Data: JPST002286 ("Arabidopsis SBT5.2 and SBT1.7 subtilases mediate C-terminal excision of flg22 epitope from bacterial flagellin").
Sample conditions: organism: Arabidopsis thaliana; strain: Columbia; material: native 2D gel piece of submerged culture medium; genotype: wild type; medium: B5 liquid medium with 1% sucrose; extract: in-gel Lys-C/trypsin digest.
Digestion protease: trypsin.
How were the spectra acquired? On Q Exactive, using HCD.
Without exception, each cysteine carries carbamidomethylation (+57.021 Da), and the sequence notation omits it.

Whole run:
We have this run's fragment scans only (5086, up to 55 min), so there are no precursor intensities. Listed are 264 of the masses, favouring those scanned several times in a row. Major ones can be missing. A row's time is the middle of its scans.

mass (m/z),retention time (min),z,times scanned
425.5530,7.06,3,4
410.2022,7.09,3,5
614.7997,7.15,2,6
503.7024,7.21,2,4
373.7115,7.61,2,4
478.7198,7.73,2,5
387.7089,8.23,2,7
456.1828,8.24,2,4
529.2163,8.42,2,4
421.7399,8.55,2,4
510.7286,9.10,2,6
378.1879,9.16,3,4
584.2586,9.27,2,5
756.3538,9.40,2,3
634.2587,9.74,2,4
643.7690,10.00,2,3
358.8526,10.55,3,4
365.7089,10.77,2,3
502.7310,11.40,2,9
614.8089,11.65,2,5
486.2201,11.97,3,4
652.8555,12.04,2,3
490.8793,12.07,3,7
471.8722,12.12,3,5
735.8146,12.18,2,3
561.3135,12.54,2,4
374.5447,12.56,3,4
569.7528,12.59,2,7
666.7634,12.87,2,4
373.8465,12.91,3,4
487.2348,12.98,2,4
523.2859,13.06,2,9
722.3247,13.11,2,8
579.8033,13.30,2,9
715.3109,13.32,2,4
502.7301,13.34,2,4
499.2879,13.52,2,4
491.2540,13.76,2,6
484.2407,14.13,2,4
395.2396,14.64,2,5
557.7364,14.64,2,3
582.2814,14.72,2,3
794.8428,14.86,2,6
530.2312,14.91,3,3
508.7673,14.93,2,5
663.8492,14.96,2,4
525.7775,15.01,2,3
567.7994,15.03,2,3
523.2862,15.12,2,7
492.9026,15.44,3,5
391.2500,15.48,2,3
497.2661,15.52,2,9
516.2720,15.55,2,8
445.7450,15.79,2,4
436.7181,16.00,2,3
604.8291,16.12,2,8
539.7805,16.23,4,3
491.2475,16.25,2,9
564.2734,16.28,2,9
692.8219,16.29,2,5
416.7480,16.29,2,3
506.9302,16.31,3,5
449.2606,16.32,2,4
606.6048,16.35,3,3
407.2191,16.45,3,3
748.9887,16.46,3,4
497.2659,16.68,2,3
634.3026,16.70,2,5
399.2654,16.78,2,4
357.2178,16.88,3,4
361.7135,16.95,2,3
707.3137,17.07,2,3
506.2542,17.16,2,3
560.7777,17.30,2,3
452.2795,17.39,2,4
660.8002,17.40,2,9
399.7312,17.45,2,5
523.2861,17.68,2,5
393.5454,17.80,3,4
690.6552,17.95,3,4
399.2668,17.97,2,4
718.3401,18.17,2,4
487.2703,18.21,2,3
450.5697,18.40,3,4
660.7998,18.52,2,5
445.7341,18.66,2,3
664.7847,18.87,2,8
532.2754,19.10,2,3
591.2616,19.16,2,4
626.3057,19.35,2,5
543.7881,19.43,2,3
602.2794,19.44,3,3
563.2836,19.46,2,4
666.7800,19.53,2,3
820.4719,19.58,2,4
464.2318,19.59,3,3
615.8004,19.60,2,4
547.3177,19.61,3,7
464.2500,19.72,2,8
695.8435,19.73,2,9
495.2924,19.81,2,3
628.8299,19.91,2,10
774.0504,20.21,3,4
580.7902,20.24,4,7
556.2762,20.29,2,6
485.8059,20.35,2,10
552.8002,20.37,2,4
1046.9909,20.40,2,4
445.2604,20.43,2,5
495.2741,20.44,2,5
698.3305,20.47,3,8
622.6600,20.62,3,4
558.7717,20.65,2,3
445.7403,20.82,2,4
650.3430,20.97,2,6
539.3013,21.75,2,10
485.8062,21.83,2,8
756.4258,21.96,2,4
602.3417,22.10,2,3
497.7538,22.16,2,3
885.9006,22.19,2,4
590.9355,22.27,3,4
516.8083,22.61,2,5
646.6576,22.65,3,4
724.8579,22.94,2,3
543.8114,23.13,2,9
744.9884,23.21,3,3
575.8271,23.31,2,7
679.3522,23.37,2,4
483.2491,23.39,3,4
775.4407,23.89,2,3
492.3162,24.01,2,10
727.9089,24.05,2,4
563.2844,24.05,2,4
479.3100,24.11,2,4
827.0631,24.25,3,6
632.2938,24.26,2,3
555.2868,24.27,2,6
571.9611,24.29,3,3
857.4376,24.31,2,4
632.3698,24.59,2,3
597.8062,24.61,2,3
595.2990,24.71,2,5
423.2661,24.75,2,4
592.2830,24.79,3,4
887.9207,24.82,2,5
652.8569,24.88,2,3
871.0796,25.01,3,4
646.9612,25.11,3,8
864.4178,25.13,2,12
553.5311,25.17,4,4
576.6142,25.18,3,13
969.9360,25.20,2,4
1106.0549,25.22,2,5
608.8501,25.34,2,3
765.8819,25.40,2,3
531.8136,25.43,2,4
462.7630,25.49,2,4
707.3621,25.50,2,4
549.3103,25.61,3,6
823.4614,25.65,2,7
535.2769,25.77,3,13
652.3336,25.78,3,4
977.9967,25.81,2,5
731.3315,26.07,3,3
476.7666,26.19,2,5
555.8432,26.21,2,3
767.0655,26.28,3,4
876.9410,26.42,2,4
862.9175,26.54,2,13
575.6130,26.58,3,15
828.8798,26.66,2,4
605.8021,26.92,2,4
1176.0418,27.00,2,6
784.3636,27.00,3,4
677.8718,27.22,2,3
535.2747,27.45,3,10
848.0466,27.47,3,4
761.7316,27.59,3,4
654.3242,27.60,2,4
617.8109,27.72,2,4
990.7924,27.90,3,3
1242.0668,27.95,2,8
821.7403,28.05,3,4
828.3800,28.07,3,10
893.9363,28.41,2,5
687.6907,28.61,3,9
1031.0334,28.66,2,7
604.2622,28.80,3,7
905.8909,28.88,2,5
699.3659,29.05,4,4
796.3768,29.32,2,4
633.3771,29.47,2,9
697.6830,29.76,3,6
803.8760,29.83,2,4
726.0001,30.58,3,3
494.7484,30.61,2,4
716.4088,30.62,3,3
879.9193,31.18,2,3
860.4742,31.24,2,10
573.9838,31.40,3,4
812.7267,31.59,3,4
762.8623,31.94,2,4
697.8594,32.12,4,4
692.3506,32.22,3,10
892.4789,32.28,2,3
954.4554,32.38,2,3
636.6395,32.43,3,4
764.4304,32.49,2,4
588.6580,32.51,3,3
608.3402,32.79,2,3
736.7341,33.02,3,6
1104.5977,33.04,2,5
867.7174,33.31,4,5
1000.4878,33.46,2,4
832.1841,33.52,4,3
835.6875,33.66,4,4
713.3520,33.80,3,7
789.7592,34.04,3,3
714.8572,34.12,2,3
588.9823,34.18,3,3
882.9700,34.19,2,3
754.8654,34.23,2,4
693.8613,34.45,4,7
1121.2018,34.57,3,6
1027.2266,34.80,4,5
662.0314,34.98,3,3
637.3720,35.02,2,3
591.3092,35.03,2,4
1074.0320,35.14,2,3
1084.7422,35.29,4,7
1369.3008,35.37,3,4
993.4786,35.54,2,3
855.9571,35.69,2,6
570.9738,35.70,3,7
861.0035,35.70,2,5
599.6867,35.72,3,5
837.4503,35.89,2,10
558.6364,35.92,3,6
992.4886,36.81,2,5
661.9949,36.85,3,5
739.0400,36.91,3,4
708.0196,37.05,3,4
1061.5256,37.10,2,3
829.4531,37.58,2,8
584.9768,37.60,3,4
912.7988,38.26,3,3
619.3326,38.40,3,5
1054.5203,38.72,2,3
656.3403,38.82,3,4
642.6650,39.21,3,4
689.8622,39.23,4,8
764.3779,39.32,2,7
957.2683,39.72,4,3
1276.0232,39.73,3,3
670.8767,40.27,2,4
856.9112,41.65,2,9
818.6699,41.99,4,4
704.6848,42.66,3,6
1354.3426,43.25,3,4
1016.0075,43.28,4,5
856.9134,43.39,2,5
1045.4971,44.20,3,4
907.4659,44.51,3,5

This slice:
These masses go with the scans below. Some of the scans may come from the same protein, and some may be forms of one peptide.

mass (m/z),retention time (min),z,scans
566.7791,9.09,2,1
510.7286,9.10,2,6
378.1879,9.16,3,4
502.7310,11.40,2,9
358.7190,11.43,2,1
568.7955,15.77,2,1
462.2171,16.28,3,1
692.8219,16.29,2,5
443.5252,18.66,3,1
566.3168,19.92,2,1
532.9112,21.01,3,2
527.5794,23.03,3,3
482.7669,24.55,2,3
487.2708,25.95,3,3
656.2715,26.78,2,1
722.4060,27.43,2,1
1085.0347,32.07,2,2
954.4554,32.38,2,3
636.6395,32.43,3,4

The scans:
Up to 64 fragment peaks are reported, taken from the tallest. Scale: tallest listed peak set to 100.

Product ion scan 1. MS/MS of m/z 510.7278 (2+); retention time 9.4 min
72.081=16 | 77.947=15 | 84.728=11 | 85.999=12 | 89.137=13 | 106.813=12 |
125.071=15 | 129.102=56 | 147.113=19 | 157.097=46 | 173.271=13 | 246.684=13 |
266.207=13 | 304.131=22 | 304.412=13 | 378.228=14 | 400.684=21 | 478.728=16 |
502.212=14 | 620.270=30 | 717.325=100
Peak labels: 72.081 immonium V | 129.102 a2+ | 147.113 y1+ | 157.097 b2+ | 304.131 b3+ | 478.728 prec-CH4SO++ | 502.212 prec-NH3++ | 620.270 y5+ | 717.325 y6+
Peptide call: GVM(ox)PPECSK
Reliability: 99%
Next best: none
Source protein: Probable xyloglucan endotransglucosylase/hydrolase protein 26 (XTH26, Q9SVV2, Arabidopsis thaliana)

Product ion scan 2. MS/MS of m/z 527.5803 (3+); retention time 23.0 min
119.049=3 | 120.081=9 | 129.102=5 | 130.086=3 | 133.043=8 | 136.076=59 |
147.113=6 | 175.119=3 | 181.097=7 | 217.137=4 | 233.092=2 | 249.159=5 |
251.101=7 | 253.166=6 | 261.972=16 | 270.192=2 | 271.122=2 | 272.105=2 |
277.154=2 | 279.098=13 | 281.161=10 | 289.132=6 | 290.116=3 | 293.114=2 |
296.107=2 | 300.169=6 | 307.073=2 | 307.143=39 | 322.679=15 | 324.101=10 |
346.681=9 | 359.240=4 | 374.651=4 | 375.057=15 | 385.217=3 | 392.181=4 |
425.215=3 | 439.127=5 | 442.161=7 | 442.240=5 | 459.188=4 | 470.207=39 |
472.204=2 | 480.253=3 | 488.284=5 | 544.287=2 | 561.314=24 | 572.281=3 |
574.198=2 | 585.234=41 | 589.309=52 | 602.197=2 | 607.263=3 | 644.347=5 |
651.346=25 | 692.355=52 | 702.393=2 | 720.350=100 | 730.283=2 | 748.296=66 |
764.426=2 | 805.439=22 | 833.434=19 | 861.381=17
Peak labels: 120.081 immonium F | 129.102 y1-H2O+ | 130.086 y1-NH3+ | 133.043 immonium C(cam) | 136.076 immonium Y | 147.113 y1+ | 249.159 int IY-CO | 251.101 int YD-CO | 253.166 b2-NH3+ | 270.192 b2+ | 277.154 int IY | 279.098 int YD | 289.132 y2-H2O+ | 290.116 y2-NH3+ | 296.107 int YC-CO | 307.143 y2+ | 324.101 int YC | 374.651 y5++ | 385.217 b3+ | 392.181 int IYD | 425.215 b4-NH3+ | 439.127 int DYC | 442.161 int YDY | 442.240 b4+ | 470.207 y3+ | 561.314 a5+ | 572.281 b5-NH3+ | 585.234 y4+ | 589.309 b5+ | 692.355 a6+ | 720.350 b6+ | 730.283 y5-H2O+ | 748.296 y5+ | 805.439 a7+ | 833.434 b7+ | 861.381 y6+
Peptide call: IRDGFMIYDYCK
Reliability: 99%
Next best: none
Source protein: Probable xyloglucan endotransglucosylase/hydrolase protein 26 (XTH26, Q9SVV2, Arabidopsis thaliana)

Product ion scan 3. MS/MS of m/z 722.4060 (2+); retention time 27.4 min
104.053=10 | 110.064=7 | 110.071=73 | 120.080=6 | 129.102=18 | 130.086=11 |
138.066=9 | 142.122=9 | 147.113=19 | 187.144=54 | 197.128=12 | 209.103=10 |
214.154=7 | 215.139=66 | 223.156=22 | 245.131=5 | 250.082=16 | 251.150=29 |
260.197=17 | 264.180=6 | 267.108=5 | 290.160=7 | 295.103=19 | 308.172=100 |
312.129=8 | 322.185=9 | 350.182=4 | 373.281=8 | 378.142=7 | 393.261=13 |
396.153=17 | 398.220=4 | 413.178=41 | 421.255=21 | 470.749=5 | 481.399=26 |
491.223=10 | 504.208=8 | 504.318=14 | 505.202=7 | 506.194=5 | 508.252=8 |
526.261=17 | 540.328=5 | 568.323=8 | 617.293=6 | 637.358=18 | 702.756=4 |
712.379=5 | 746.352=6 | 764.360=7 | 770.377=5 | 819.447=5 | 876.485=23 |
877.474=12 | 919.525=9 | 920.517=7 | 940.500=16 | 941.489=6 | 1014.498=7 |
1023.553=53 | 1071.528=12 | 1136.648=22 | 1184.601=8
Peak labels: 104.053 immonium M | 110.071 immonium H | 120.080 immonium F | 129.102 y1-H2O+ | 130.086 y1-NH3+ | 147.113 y1+ | 209.103 int AH | 223.156 int HL-CO | 245.131 int ML | 251.150 int HL | 260.197 y2+ | 290.160 b3-H2O+ | 308.172 b3+ | 322.185 int AHL | 373.281 y3+ | 393.261 a4+ | 398.220 int HLF | 421.255 b4+ | 470.749 b9++ | 504.318 y4+ | 540.328 a5+ | 568.323 b5+ | 712.379 b7+ | 876.485 y8+ | 1023.553 y9+ | 1071.528 b10+
Peptide call: VAHLFGSVEMLIK
Reliability: 99%
Next best: none
Source protein: Probable xyloglucan endotransglucosylase/hydrolase protein 26 (XTH26, Q9SVV2, Arabidopsis thaliana)

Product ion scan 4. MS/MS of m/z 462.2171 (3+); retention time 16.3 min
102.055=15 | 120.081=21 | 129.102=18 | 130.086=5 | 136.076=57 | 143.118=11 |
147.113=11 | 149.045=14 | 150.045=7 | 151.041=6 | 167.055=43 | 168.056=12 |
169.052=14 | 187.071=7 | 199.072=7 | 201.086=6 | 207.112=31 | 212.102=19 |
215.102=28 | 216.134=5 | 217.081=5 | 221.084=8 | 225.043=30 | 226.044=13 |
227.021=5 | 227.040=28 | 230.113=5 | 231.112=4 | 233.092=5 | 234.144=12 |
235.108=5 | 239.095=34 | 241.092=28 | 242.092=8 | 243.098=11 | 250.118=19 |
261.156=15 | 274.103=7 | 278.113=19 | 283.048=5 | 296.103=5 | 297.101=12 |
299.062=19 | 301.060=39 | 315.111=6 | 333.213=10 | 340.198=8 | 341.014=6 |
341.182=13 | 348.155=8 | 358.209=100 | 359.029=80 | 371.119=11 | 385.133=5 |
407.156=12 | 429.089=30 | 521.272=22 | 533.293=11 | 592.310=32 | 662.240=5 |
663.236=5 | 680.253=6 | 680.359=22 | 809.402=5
Peak labels: 102.055 immonium E | 129.102 y1-H2O+ | 130.086 y1-NH3+ | 136.076 immonium Y | 147.113 y1+ | 250.118 a2+ | 261.156 y2+ | 274.103 int SEG | 278.113 b2+ | 340.198 y3-H2O+ | 341.182 y3-NH3+ | 358.209 y3+ | 407.156 b3+ | 521.272 y4+ | 592.310 y5+ | 662.240 b6-H2O+ | 680.253 b6+
Peptide call: NYESEGIAYPNK
Reliability: 99%
Next best: none
Source protein: Probable xyloglucan endotransglucosylase/hydrolase protein 26 (XTH26, Q9SVV2, Arabidopsis thaliana)

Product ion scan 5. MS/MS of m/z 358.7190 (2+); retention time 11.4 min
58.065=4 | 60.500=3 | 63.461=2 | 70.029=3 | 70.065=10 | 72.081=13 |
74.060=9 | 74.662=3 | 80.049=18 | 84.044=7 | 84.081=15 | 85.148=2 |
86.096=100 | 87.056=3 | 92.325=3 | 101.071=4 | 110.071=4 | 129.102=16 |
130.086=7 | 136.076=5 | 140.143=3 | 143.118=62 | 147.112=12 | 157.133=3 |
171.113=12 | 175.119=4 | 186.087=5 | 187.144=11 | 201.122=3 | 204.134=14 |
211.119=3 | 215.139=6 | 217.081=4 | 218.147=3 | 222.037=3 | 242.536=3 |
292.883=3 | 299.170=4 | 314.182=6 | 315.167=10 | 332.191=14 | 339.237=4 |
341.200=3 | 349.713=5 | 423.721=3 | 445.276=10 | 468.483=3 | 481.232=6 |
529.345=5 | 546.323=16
Peak labels: 74.060 immonium T | 84.044 immonium Q-NH3 | 84.081 immonium K-NH3 | 86.096 immonium L/I | 101.071 immonium Q | 129.102 y1-H2O+ | 130.086 y1-NH3+ | 143.118 a2+ | 147.112 y1+ | 171.113 b2+ | 186.087 int QG | 187.144 int LT-CO | 204.134 y2+ | 215.139 int LT | 299.170 int IQG | 314.182 y3-H2O+ | 315.167 y3-NH3+ | 332.191 y3+ | 349.713 prec-H2O++ | 445.276 y4+ | 546.323 y5+
Peptide call: GLTIQGK
Reliability: 98%
Next best: none
Source protein: Probable alpha-mannosidase At5g13980 (At5g13980, Q8LPJ3, Arabidopsis thaliana) (or a close relative)

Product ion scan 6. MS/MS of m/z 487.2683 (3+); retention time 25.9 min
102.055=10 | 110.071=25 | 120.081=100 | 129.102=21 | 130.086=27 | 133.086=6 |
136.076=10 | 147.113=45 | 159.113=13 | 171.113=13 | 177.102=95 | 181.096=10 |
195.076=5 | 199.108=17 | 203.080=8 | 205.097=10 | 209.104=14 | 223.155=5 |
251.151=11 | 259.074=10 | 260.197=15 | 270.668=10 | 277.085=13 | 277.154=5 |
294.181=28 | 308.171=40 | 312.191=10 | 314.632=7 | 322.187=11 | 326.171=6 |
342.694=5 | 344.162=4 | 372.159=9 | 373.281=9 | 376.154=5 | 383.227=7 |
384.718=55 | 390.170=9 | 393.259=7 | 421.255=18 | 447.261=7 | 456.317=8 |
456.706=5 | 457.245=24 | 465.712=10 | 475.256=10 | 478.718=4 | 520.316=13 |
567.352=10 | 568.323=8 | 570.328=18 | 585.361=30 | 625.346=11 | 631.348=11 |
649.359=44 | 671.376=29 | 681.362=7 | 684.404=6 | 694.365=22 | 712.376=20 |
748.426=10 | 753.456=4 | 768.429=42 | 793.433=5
Relative to scan 3, this peptide measures about 15.99 Da heavier. Recurring here: that scan's b3+, b4+, b5+, b7+, y1+, y2+ and y3+. Shifted by that mass: that scan's y4+ to 520.316.
Peak labels: 102.055 immonium E | 110.071 immonium H | 120.081 immonium F | 129.102 y1-H2O+ | 130.086 y1-NH3+ | 147.113 y1+ | 171.113 b2+ | 209.104 int AH | 223.155 int HL-CO | 251.151 int HL | 259.074 int EM(ox)-H2O | 260.197 y2+ | 277.085 int EM(ox) | 308.171 b3+ | 322.187 int AHL | 372.159 int EM(ox)L-H2O | 373.281 y3+ | 376.154 int VEM(ox) | 390.170 int EM(ox)L | 393.259 a4+ | 421.255 b4+ | 456.317 y4-CH4SO+ | 520.316 y4+ | 568.323 b5+ | 585.361 y5-CH4SO+ | 625.346 b6+ | 631.348 y5-H2O+ | 649.359 y5+ | 694.365 b7-H2O+ | 712.376 b7+ | 748.426 y6+ | 793.433 b8-H2O+
Peptide call: VAHLFGSVEM(ox)LIK
Reliability: 90%
Next best: none
Source protein: Probable xyloglucan endotransglucosylase/hydrolase protein 26 (XTH26, Q9SVV2, Arabidopsis thaliana)
Apparently also in the isolation window: GFPTIYFK [z=2] - 205.097 b2+ | 294.181 y2+ | 457.245 y3+ | 570.328 y4+ | 671.376 y5+ | 768.429 y6+

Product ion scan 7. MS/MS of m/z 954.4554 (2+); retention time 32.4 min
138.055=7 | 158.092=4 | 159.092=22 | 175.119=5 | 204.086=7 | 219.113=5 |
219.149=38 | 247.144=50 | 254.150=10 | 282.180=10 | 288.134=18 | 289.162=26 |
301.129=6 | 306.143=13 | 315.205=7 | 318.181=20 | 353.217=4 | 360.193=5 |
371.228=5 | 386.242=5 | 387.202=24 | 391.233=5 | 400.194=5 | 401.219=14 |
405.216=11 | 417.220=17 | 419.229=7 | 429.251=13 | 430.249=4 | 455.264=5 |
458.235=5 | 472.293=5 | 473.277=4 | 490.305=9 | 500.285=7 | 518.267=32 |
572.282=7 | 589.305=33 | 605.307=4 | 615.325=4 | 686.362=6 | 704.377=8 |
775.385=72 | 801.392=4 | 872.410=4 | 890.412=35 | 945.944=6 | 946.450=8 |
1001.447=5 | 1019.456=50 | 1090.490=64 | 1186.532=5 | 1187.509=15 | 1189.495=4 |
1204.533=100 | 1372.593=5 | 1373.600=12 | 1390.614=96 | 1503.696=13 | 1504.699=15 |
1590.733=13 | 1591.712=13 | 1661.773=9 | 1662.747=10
Peak labels: 158.092 y1-NH3+ | 159.092 immonium W | 175.119 y1+ | 219.113 int FA | 219.149 a2+ | 247.144 b2+ | 288.134 int FAS-H2O | 289.162 y3+ | 301.129 int WN | 306.143 int FAS | 318.181 b3+ | 387.202 b4-H2O+ | 400.194 y4-NH3+ | 405.216 b4+ | 417.220 y4+ | 419.229 int FASL | 500.285 b5-H2O+ | 518.267 y5+ | 572.282 y6-NH3+ | 589.305 y6+ | 686.362 b6-H2O+ | 704.377 b6+ | 775.385 y7+ | 801.392 b7-NH3+ | 890.412 y8+ | 945.944 prec-NH3++ | 946.450 prec-NH3++ iso1 | 1001.447 y9-H2O+ | 1019.456 y9+ | 1090.490 y10+ | 1186.532 y11-H2O+ | 1187.509 y11-NH3+ | 1204.533 y11+ | 1372.593 y12-H2O+ | 1390.614 y12+ | 1503.696 y13+ | 1504.699 y13+ iso1 | 1590.733 y14+ | 1661.773 y15+
Peptide call: VFASLWNAEDWATQGGR
Reliability: 99%
Next best: none
Source protein: Probable xyloglucan endotransglucosylase/hydrolase protein 26 (XTH26, Q9SVV2, Arabidopsis thaliana)

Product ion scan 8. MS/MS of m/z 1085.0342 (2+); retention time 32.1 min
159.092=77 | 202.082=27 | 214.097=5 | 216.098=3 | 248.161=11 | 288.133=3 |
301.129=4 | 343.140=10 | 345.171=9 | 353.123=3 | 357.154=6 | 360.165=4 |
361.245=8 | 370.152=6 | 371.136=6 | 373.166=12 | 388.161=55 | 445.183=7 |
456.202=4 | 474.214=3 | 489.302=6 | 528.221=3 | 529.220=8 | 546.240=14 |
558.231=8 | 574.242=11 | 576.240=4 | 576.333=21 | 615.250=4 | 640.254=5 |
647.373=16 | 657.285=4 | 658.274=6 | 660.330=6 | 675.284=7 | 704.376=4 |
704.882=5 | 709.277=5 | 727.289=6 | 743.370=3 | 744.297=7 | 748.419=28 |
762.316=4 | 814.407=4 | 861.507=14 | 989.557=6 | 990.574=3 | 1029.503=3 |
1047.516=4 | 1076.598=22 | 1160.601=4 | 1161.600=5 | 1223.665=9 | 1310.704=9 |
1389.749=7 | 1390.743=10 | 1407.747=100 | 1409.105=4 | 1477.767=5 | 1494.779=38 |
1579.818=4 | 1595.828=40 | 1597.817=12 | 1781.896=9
Peak labels: 159.092 immonium W | 202.082 b2+ | 216.098 int SQ | 248.161 y2+ | 288.133 int WT | 301.129 int NW | 345.171 int WW-CO | 360.165 a3+ | 361.245 y3+ | 370.152 b3-H2O+ | 371.136 b3-NH3+ | 373.166 int WW | 388.161 b3+ | 456.202 int WWT-H2O | 474.214 int WWT | 489.302 y4+ | 574.242 b4+ | 576.333 y5+ | 647.373 y6+ | 657.285 b5-H2O+ | 675.284 b5+ | 704.376 y13++ | 704.882 y13++ iso1 | 748.419 y7+ | 762.316 b6+ | 861.507 y8+ | 989.557 y9+ | 1076.598 y10+ | 1223.665 y11+ | 1310.704 y12+ | 1389.749 y13-H2O+ | 1390.743 y13-H2O+ iso1 | 1407.747 y13+ | 1477.767 y14-NH3+ | 1494.779 y14+ | 1595.828 y15+ | 1781.896 y16+
Peptide call: SNWWTSPSFSQLTASQLTK
Reliability: 99%
Next best: none
Source protein: Probable xyloglucan endotransglucosylase/hydrolase protein 26 (XTH26, Q9SVV2, Arabidopsis thaliana)

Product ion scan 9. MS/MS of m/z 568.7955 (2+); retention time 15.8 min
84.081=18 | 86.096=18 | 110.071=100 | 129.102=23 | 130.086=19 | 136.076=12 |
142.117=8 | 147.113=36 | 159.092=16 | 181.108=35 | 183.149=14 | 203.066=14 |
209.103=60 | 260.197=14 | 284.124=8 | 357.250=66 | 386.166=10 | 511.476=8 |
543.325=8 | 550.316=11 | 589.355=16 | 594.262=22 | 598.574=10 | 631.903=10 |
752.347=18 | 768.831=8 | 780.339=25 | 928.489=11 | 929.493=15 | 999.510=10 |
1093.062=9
Peak labels: 84.081 immonium K-NH3 | 86.096 immonium L/I | 110.071 immonium H | 129.102 y1-H2O+ | 130.086 y1-NH3+ | 147.113 y1+ | 159.092 immonium W | 181.108 a2+ | 209.103 b2+ | 260.197 y2+ | 357.250 y3+ | 386.166 int AANE | 543.325 y4+ | 594.262 b6+ | 752.347 a7+ | 780.339 b7+ | 928.489 y8+ | 999.510 y9+
Peptide call: HAANEAWPLK
Reliability: 99%
Next best: none
Source protein: Probable alpha-mannosidase At5g13980 (At5g13980, Q8LPJ3, Arabidopsis thaliana)

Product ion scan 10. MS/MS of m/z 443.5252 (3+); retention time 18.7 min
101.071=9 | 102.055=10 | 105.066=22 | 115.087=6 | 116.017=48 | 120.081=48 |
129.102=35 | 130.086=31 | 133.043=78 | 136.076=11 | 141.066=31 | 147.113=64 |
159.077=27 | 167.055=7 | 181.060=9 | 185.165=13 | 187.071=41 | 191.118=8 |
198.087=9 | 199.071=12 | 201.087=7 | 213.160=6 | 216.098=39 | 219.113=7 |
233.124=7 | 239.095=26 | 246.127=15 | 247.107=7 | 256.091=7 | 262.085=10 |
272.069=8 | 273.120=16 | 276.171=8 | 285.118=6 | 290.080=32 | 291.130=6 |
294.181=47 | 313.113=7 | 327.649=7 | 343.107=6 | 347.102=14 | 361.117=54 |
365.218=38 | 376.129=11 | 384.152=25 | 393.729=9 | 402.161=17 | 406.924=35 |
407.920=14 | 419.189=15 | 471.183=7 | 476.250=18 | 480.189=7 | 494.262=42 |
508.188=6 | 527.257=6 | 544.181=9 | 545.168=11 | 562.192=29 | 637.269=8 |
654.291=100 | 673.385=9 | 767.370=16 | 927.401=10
Peak labels: 101.071 immonium Q | 102.055 immonium E | 120.081 immonium F | 129.102 y1-H2O+ | 130.086 y1-NH3+ | 133.043 immonium C(cam) | 147.113 y1+ | 159.077 a2+ | 187.071 b2+ | 191.118 int AF-CO | 198.087 int SQ-H2O | 201.087 int EA | 216.098 int SQ | 219.113 int AF | 256.091 b3-H2O+ | 262.085 int CE-CO | 272.069 int CE-H2O | 276.171 y2-H2O+ | 290.080 int CE | 294.181 y2+ | 327.649 y5++ | 343.107 int CEA-H2O | 361.117 int CEA | 365.218 y3+ | 376.129 int SQC | 384.152 b4-H2O+ | 402.161 b4+ | 476.250 y4-H2O+ | 494.262 y4+ | 508.188 int CEAF | 544.181 b5-H2O+ | 545.168 b5-NH3+ | 562.192 b5+ | 637.269 y5-NH3+ | 654.291 y5+ | 767.370 y6+ | 927.401 y7+
Peptide call: ADSQCLCEAFK
Reliability: 99%
Next best: none
Source protein: Non-specific lipid transfer protein GPI-anchored 31 (LTPG31, Q8VYI9, Arabidopsis thaliana)

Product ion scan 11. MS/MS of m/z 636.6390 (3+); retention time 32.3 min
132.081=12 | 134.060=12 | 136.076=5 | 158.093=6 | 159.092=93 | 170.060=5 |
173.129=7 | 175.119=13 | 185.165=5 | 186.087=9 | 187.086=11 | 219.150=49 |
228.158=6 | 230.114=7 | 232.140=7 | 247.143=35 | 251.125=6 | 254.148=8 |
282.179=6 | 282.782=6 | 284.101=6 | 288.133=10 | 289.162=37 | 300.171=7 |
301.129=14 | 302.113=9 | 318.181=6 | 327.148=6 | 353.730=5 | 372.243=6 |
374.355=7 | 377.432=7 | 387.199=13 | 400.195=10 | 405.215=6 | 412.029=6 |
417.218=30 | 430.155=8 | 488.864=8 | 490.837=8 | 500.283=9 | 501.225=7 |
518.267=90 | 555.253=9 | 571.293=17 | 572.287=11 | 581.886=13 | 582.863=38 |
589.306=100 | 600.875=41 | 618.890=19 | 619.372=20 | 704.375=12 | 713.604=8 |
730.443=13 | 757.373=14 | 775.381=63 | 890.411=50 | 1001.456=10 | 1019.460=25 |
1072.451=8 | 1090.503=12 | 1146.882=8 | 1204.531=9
Same neutral mass as scan 7, in a different charge state and at about the same time. The peaks in common include scan 7's y4+, y5+, y6+, y7+, y8+, y9+, y10+ and y11+.
Peak labels: 158.093 y1-NH3+ | 159.092 immonium W | 175.119 y1+ | 186.087 int NA | 219.150 a2+ | 230.114 int TQ | 232.140 y2+ | 247.143 b2+ | 251.125 y5-NH3++ | 289.162 y3+ | 300.171 b3-H2O+ | 301.129 int WN | 302.113 int DW | 318.181 b3+ | 387.199 b4-H2O+ | 400.195 y4-NH3+ | 405.215 b4+ | 417.218 y4+ | 430.155 int NAED | 500.283 b5-H2O+ | 501.225 y9-H2O++ | 518.267 y5+ | 571.293 y6-H2O+ | 572.287 y6-NH3+ | 589.306 y6+ | 704.375 b6+ | 757.373 y7-H2O+ | 775.381 y7+ | 890.411 y8+ | 1019.460 y9+ | 1090.503 y10+ | 1204.531 y11+
Peptide call: VFASLWNAEDWATQGGR
Reliability: 99%
Next best: none
Source protein: Probable xyloglucan endotransglucosylase/hydrolase protein 26 (XTH26, Q9SVV2, Arabidopsis thaliana)

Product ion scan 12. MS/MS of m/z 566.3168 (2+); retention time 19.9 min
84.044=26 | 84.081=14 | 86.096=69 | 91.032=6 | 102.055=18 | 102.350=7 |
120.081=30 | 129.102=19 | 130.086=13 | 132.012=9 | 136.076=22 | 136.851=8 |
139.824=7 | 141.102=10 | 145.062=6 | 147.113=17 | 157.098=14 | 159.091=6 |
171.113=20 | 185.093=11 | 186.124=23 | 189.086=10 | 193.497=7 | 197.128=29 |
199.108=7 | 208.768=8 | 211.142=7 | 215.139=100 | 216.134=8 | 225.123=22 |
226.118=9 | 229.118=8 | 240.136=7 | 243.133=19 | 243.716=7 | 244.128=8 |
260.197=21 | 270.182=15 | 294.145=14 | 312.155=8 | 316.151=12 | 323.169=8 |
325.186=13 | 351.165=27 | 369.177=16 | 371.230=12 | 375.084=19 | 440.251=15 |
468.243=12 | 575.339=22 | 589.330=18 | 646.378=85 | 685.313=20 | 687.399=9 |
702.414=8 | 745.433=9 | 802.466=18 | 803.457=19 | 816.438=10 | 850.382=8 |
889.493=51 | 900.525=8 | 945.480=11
Peak labels: 84.044 immonium E-H2O | 84.081 immonium K-NH3 | 86.096 immonium L/I | 102.055 a1+ | 129.102 y1-H2O+ | 130.086 y1-NH3+ | 145.062 int SG | 147.113 y1+ | 157.098 int GV | 171.113 int VA | 215.139 a2+ | 225.123 b2-H2O+ | 226.118 int SGV-H2O | 229.118 int VE | 243.133 b2+ | 244.128 int SGV | 260.197 y2+ | 312.155 b3-H2O+ | 316.151 int SVE | 369.177 b4-H2O+ | 371.230 y3-H2O+ | 468.243 b5-H2O+ | 575.339 y5+ | 646.378 y6+ | 802.466 y8+ | 889.493 y9+
Peptide call: ELSGVASVELK
Reliability: 99%
Next best: none
Source protein: Probable alpha-mannosidase At5g13980 (At5g13980, Q8LPJ3, Arabidopsis thaliana)

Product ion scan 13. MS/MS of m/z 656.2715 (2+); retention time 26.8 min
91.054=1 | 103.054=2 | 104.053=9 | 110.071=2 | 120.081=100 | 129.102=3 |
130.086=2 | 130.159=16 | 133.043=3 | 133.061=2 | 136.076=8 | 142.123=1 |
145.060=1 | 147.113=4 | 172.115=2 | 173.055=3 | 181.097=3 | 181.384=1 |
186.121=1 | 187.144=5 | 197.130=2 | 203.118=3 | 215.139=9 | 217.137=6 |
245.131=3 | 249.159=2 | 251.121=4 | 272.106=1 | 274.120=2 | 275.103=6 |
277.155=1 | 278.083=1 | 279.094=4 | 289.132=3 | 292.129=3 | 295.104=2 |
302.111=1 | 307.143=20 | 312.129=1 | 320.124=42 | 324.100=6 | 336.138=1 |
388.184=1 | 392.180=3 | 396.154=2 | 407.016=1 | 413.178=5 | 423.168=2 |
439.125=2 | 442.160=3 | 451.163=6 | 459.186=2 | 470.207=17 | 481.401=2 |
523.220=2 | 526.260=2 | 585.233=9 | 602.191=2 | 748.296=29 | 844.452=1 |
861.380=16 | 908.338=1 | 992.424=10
Relative to scan 2, the neutral mass is about 269.19 Da lighter. The peaks in common include scan 2's y1+, y2+, y3+, y4+, y5+ and y6+. Shifted by that mass: that scan's b4+ to 173.055 (b2+ here), b5+ to 320.124 (b3+ here), b6+ to 451.163 (b4+ here).
Peak labels: 104.053 immonium M | 120.081 immonium F | 129.102 y1-H2O+ | 130.086 y1-NH3+ | 133.043 immonium C(cam) | 136.076 immonium Y | 145.060 a2+ | 147.113 y1+ | 173.055 b2+ | 217.137 int MI-CO | 245.131 int MI | 249.159 int IY-CO | 277.155 int IY | 289.132 y2-H2O+ | 292.129 a3+ | 302.111 b3-H2O+ | 307.143 y2+ | 320.124 b3+ | 324.100 int YC | 336.138 int GFM | 392.180 int IYD | 423.168 a4+ | 439.125 int DYC | 442.160 int YDY | 451.163 b4+ | 470.207 y3+ | 523.220 int MIYD | 585.233 y4+ | 602.191 int YDYC | 748.296 y5+ | 861.380 y6+ | 992.424 y7+
Peptide call: DGFMIYDYCK
Reliability: 99%
Next best: none
Source protein: Probable xyloglucan endotransglucosylase/hydrolase protein 26 (XTH26, Q9SVV2, Arabidopsis thaliana)

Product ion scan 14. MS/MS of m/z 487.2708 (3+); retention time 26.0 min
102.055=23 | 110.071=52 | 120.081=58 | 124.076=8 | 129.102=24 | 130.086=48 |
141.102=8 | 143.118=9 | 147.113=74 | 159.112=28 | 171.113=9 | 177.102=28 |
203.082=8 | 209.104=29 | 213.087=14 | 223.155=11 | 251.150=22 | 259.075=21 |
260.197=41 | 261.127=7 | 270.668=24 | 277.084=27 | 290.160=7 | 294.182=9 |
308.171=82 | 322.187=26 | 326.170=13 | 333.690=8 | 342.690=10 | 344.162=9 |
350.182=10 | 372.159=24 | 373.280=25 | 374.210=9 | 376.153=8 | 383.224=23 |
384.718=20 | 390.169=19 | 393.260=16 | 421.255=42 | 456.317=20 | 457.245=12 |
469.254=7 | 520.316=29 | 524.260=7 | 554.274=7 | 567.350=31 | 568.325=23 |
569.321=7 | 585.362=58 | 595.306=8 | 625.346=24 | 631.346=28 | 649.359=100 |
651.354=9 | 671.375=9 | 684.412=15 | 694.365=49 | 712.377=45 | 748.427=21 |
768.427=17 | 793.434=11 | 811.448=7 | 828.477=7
Same precursor as scan 6 and at about the same time. Shared peaks include that scan's b6+, b7+, y1+, y2+, y3+, y4+, y5+ and y6+.
Peak labels: 102.055 immonium E | 110.071 immonium H | 120.081 immonium F | 129.102 y1-H2O+ | 130.086 y1-NH3+ | 143.118 a2+ | 147.113 y1+ | 171.113 b2+ | 209.104 int AH | 223.155 int HL-CO | 251.150 int HL | 259.075 int EM(ox)-H2O | 260.197 y2+ | 261.127 int M(ox)L | 277.084 int EM(ox) | 290.160 b3-H2O+ | 308.171 b3+ | 322.187 int AHL | 372.159 int EM(ox)L-H2O | 373.280 y3+ | 374.210 int M(ox)LI | 376.153 int VEM(ox) | 390.169 int EM(ox)L | 393.260 a4+ | 421.255 b4+ | 456.317 y4-CH4SO+ | 469.254 int AHLF | 520.316 y4+ | 568.325 b5+ | 585.362 y5-CH4SO+ | 625.346 b6+ | 631.346 y5-H2O+ | 649.359 y5+ | 694.365 b7-H2O+ | 712.377 b7+ | 748.427 y6+ | 793.434 b8-H2O+ | 811.448 b8+ | 828.477 y8-CH4SO+
Peptide call: VAHLFGSVEM(ox)LIK
Reliability: 99%
Next best: none
Source protein: Probable xyloglucan endotransglucosylase/hydrolase protein 26 (XTH26, Q9SVV2, Arabidopsis thaliana)

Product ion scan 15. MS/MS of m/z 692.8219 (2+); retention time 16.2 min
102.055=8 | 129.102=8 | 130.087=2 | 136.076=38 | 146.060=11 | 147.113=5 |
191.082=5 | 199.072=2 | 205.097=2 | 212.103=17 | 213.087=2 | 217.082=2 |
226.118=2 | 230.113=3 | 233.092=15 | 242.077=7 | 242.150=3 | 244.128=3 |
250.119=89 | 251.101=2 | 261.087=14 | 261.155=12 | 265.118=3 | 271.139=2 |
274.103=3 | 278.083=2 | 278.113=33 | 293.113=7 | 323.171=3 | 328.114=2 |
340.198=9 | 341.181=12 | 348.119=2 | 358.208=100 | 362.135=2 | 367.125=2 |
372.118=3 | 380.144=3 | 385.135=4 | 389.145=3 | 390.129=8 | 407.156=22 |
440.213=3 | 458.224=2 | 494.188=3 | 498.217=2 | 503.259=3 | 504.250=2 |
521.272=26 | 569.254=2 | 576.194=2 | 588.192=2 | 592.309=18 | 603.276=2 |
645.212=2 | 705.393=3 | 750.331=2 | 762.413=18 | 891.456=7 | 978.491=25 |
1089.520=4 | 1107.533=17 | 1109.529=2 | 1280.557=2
Same neutral mass as scan 4, in a different charge state and at about the same time. The peaks in common include that scan's b2+, b3+, y1+, y2+, y3+, y4+ and y5+.
Peak labels: 102.055 immonium E | 129.102 y1-H2O+ | 130.087 y1-NH3+ | 136.076 immonium Y | 147.113 y1+ | 199.072 int ES-H2O | 212.103 int PN | 217.082 int ES | 242.150 int GIA | 244.128 y2-NH3+ | 250.119 a2+ | 261.087 b2-NH3+ | 261.155 y2+ | 265.118 int YE-CO | 274.103 int SEG | 278.113 b2+ | 293.113 int YE | 340.198 y3-H2O+ | 341.181 y3-NH3+ | 358.208 y3+ | 362.135 int YES-H2O | 380.144 int YES | 389.145 b3-H2O+ | 390.129 b3-NH3+ | 407.156 b3+ | 494.188 b4+ | 503.259 y4-H2O+ | 504.250 y4-NH3+ | 521.272 y4+ | 592.309 y5+ | 705.393 y6+ | 762.413 y7+ | 891.456 y8+ | 978.491 y9+ | 1089.520 y10-H2O+ | 1107.533 y10+
Peptide call: NYESEGIAYPNK
Reliability: 99%
Next best: none
Source protein: Probable xyloglucan endotransglucosylase/hydrolase protein 26 (XTH26, Q9SVV2, Arabidopsis thaliana)

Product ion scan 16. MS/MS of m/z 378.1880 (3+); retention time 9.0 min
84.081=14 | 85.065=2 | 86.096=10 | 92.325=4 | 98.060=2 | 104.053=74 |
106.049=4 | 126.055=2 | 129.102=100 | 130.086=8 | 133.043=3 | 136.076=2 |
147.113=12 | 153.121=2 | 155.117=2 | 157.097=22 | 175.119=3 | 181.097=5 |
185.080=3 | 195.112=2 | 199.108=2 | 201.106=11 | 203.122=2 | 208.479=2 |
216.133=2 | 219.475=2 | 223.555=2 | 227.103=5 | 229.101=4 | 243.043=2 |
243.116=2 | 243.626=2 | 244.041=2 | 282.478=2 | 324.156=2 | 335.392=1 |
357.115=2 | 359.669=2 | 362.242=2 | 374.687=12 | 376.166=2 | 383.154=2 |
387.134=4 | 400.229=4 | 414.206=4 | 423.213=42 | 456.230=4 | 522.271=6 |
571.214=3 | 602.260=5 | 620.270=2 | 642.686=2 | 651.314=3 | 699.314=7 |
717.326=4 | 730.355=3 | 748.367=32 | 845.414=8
Peak labels: 84.081 immonium K-NH3 | 104.053 immonium M | 129.102 a2+ | 130.086 y1-NH3+ | 133.043 immonium C(cam) | 147.113 y1+ | 157.097 b2+ | 195.112 int PP | 199.108 int PE-CO | 201.106 int MP-CO | 216.133 int SK | 227.103 int PE | 229.101 int MP | 282.478 y7+++ | 324.156 int PPE | 362.242 y3+ | 374.687 y6++ | 376.166 int CSK | 387.134 int PEC | 414.206 y7-H2O++ | 423.213 y7++ | 522.271 y4+ | 571.214 int PPECS | 602.260 int PECSK | 651.314 y5+ | 699.314 int PPECSK | 730.355 y6-H2O+ | 748.367 y6+ | 845.414 y7+
Peptide call: GVMPPECSKK
Reliability: 99%
Next best: none
Source protein: Probable xyloglucan endotransglucosylase/hydrolase protein 26 (XTH26, Q9SVV2, Arabidopsis thaliana)

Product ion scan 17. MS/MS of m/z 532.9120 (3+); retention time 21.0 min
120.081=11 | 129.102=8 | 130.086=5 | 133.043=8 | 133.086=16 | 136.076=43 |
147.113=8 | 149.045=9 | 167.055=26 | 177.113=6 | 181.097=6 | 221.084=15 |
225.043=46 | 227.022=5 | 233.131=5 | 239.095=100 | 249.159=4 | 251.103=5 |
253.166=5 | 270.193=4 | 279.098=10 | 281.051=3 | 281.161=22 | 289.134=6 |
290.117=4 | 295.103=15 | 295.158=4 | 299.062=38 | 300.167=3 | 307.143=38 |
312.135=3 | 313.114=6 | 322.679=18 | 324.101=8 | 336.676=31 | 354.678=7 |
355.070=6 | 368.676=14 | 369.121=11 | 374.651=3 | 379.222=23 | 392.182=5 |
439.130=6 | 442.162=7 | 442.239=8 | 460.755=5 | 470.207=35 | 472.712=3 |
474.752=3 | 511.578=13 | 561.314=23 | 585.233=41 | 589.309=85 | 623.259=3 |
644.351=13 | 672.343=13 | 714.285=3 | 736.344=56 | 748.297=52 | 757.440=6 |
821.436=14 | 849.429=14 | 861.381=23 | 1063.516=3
Compared with scan 2, the neutral mass is about 16.00 Da heavier. Recurring here: scan 2's b5+, y1+, y2+, y3+, y4+, y5+, y5++ and y6+. Shifted by that mass: scan 2's b6+ to 736.344, b7+ to 849.429.
Peak labels: 120.081 immonium F | 129.102 y1-H2O+ | 130.086 y1-NH3+ | 133.043 immonium C(cam) | 136.076 immonium Y | 147.113 y1+ | 251.103 int YD-CO | 253.166 b2-NH3+ | 270.193 b2+ | 279.098 int YD | 289.134 y2-H2O+ | 290.117 y2-NH3+ | 295.158 b5++ | 307.143 y2+ | 324.101 int YC | 368.676 b6++ | 374.651 y5++ | 392.182 int IYD | 439.130 int DYC | 442.162 int YDY | 442.239 b4+ | 470.207 y3+ | 511.578 prec-CH4SO+++ | 561.314 a5+ | 585.233 y4+ | 589.309 b5+ | 672.343 b6-CH4SO+ | 736.344 b6+ | 748.297 y5+ | 821.436 a7+ | 849.429 b7+ | 861.381 y6+ | 1063.516 b9-CH4SO+
Peptide call: IRDGFM(ox)IYDYCK
Reliability: 99%
Next best: none
Source protein: Probable xyloglucan endotransglucosylase/hydrolase protein 26 (XTH26, Q9SVV2, Arabidopsis thaliana)

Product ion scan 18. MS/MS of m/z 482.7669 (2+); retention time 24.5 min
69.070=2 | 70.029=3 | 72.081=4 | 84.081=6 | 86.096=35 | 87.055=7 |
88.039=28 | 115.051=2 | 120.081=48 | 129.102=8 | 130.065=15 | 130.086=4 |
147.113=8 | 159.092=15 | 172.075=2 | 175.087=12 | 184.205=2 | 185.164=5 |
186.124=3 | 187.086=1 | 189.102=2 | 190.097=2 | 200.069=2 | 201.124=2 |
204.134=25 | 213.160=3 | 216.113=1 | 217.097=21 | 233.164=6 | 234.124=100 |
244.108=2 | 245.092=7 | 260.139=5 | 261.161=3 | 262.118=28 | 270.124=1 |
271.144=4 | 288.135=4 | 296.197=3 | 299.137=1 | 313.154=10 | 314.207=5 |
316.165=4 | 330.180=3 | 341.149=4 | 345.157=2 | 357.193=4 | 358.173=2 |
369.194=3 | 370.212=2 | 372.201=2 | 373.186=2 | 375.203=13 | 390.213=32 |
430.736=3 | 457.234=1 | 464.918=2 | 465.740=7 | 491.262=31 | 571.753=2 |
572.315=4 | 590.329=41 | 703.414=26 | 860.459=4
Peak labels: 72.081 immonium V | 84.081 immonium K-NH3 | 86.096 immonium L/I | 87.055 a1+ | 120.081 immonium F | 129.102 y1-H2O+ | 130.086 y1-NH3+ | 147.113 y1+ | 159.092 immonium W | 185.164 int IV-CO | 186.124 y2-H2O+ | 201.124 int VT | 204.134 y2+ | 213.160 int IV | 233.164 int FI-CO | 234.124 a2+ | 244.108 b2-H2O+ | 245.092 b2-NH3+ | 260.139 int TW-CO | 261.161 int FI | 262.118 b2+ | 270.124 int TW-H2O | 288.135 int TW | 296.197 int IVT-H2O | 314.207 int IVT | 345.157 int TWG | 357.193 b3-H2O+ | 358.173 b3-NH3+ | 372.201 y3-H2O+ | 373.186 y3-NH3+ | 375.203 b3+ | 390.213 y3+ | 491.262 y4+ | 572.315 y5-H2O+ | 590.329 y5+ | 703.414 y6+
Peptide call: NFIVTWGK
Reliability: 99%
Next best: none
Source protein: Probable xyloglucan endotransglucosylase/hydrolase protein 26 (XTH26, Q9SVV2, Arabidopsis thaliana)

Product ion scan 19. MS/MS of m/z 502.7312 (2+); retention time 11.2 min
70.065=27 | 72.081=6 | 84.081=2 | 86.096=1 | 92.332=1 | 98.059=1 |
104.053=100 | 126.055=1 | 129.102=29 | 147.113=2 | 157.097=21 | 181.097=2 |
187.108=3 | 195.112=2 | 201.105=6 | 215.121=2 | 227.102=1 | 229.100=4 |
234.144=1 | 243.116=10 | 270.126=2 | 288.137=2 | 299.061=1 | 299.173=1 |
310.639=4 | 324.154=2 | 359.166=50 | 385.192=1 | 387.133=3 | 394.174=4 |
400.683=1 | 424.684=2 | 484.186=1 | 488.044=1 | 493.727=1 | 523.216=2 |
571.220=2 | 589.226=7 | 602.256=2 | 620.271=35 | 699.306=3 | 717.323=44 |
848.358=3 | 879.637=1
Against scan 1, the neutral mass is about 15.99 Da lighter. The peaks in common include that scan's b2+, y1+, y5+ and y6+. Shifted by that mass: that scan's b3+ to 288.137.
Peak labels: 70.065 immonium P | 72.081 immonium V | 84.081 immonium K-NH3 | 104.053 immonium M | 129.102 a2+ | 147.113 y1+ | 157.097 b2+ | 195.112 int PP | 201.105 int MP-CO | 227.102 int PE | 229.100 int MP | 234.144 y2+ | 270.126 b3-H2O+ | 288.137 b3+ | 310.639 y5++ | 324.154 int PPE | 359.166 y6++ | 385.192 b4+ | 387.133 int PEC | 394.174 y3+ | 424.684 y7++ | 484.186 int PPEC | 493.727 prec-H2O++ | 523.216 y4+ | 571.220 int PPECS | 602.256 y5-H2O+ | 620.271 y5+ | 699.306 y6-H2O+ | 717.323 y6+ | 848.358 y7+
Peptide call: GVMPPECSK
Reliability: 99%
Next best: none
Source protein: Probable xyloglucan endotransglucosylase/hydrolase protein 26 (XTH26, Q9SVV2, Arabidopsis thaliana)

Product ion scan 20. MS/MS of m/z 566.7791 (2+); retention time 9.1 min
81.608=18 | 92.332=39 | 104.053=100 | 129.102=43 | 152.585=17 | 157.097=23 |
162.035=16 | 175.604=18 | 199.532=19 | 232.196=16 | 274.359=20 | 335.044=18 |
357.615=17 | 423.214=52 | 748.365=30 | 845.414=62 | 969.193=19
The same neutral mass as scan 16, at another charge and at about the same time. Recurring here: scan 16's b2+, y6+, y7+ and y7++.
Peak labels: 104.053 immonium M | 129.102 a2+ | 157.097 b2+ | 423.214 y7++ | 748.365 y6+ | 845.414 y7+
Peptide call: GVMPPECSKK
Reliability: 90%
Next best: none
Source protein: Probable xyloglucan endotransglucosylase/hydrolase protein 26 (XTH26, Q9SVV2, Arabidopsis thaliana)

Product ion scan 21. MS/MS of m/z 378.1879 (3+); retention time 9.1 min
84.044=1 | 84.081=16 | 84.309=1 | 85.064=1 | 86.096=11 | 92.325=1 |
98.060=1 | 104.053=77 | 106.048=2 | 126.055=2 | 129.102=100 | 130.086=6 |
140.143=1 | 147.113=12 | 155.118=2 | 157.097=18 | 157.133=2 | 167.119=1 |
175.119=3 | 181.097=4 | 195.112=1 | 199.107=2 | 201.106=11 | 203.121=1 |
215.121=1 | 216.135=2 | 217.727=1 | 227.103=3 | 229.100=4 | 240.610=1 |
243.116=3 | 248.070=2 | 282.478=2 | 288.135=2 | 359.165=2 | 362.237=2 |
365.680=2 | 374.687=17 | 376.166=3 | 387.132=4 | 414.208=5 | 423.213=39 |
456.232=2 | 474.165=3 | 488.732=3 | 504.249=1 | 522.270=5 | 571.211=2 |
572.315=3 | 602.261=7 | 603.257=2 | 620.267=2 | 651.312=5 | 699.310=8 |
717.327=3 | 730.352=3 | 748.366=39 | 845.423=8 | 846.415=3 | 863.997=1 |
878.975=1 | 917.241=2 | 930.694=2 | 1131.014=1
Same precursor as scan 16 and at about the same time. Recurring here: that scan's y3+, y4+, y5+, y6+, y6++, y7+, y7++ and y7+++.
Peak labels: 84.044 immonium E-H2O | 84.081 immonium K-NH3 | 104.053 immonium M | 129.102 a2+ | 130.086 y1-NH3+ | 147.113 y1+ | 157.097 b2+ | 167.119 int PP-CO | 195.112 int PP | 199.107 int PE-CO | 201.106 int MP-CO | 216.135 int SK | 227.103 int PE | 229.100 int MP | 248.070 int CS | 282.478 y7+++ | 288.135 b3+ | 362.237 y3+ | 365.680 y6-H2O++ | 374.687 y6++ | 376.166 int CSK | 387.132 int PEC | 414.208 y7-H2O++ | 423.213 y7++ | 474.165 int PECS | 488.732 y8++ | 522.270 y4+ | 602.261 int PECSK | 651.312 y5+ | 699.310 int PPECSK | 730.352 y6-H2O+ | 748.366 y6+ | 845.423 y7+
Peptide call: GVMPPECSKK
Reliability: 99%
Next best: none
Source protein: Probable xyloglucan endotransglucosylase/hydrolase protein 26 (XTH26, Q9SVV2, Arabidopsis thaliana)

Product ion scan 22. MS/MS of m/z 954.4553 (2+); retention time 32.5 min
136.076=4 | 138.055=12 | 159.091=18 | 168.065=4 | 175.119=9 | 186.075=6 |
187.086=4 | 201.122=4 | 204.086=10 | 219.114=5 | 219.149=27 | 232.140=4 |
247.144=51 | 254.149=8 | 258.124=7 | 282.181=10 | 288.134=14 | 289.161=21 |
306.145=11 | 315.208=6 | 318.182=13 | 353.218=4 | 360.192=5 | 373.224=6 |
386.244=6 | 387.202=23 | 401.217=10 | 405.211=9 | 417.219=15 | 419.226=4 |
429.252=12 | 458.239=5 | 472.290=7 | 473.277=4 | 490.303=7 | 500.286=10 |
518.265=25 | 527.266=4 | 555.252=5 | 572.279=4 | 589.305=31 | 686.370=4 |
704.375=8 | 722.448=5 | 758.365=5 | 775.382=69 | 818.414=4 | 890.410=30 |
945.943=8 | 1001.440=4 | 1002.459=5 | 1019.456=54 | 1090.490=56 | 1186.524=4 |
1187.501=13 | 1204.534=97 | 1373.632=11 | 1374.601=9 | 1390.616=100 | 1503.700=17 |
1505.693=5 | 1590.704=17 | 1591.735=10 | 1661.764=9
Same precursor as scan 7 and at about the same time. The peaks in common include that scan's y6+, y7+, y8+, y9+, y10+, y11+, y13+ and y15+.
Peak labels: 159.091 immonium W | 175.119 y1+ | 201.122 int SL | 219.114 int FA | 219.149 a2+ | 232.140 y2+ | 247.144 b2+ | 258.124 int WA | 288.134 int FAS-H2O | 289.161 y3+ | 306.145 int FAS | 318.182 b3+ | 387.202 b4-H2O+ | 405.211 b4+ | 417.219 y4+ | 419.226 int FASL | 458.239 int ASLW | 500.286 b5-H2O+ | 518.265 y5+ | 572.279 y6-NH3+ | 589.305 y6+ | 686.370 b6-H2O+ | 704.375 b6+ | 758.365 y7-NH3+ | 775.382 y7+ | 818.414 b7+ | 890.410 y8+ | 945.943 prec-NH3++ | 1001.440 y9-H2O+ | 1019.456 y9+ | 1090.490 y10+ | 1186.524 y11-H2O+ | 1187.501 y11-NH3+ | 1204.534 y11+ | 1503.700 y13+ | 1661.764 y15+
Peptide call: VFASLWNAEDWATQGGR
Reliability: 99%
Next best: none
Source protein: Probable xyloglucan endotransglucosylase/hydrolase protein 26 (XTH26, Q9SVV2, Arabidopsis thaliana)

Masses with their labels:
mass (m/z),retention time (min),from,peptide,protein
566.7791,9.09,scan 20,GVMPPECSKK,XTH26
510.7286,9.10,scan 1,GVM(ox)PPECSK,XTH26
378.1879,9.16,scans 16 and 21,GVMPPECSKK,XTH26
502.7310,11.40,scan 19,GVMPPECSK,XTH26
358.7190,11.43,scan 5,GLTIQGK,At5g13980 (or a close relative)
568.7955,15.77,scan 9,HAANEAWPLK,At5g13980
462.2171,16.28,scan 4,NYESEGIAYPNK,XTH26
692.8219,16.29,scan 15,NYESEGIAYPNK,XTH26
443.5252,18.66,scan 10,ADSQCLCEAFK,LTPG31
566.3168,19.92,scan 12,ELSGVASVELK,At5g13980
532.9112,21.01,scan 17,IRDGFM(ox)IYDYCK,XTH26
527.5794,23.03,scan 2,IRDGFMIYDYCK,XTH26
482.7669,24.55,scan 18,NFIVTWGK,XTH26
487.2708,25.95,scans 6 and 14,VAHLFGSVEM(ox)LIK,XTH26
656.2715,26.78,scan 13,DGFMIYDYCK,XTH26
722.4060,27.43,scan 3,VAHLFGSVEMLIK,XTH26
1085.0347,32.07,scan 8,SNWWTSPSFSQLTASQLTK,XTH26
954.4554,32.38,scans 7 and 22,VFASLWNAEDWATQGGR,XTH26
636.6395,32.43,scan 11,VFASLWNAEDWATQGGR,XTH26

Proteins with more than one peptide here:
- Scans 1, 2, 3, 4, 6, 7, 8, 11, 13, 14, 15, 16, 17, 18, 19, 20, 21 and 22: 9 peptides of Probable xyloglucan endotransglucosylase/hydrolase protein 26 (XTH26, Q9SVV2, Arabidopsis thaliana). These scans cover residues 32-39, 65-77, 169-180, 185-201, 241-259, 263-274 and 281-290 of its 292 residues.
- Scans 5, 9 and 12: 3 peptides of Probable alpha-mannosidase At5g13980 (At5g13980, Q8LPJ3, Arabidopsis thaliana). These scans cover residues 333-342, 834-840 and 927-937 of its 1024 residues. 1 of the peptides could also come from a close relative.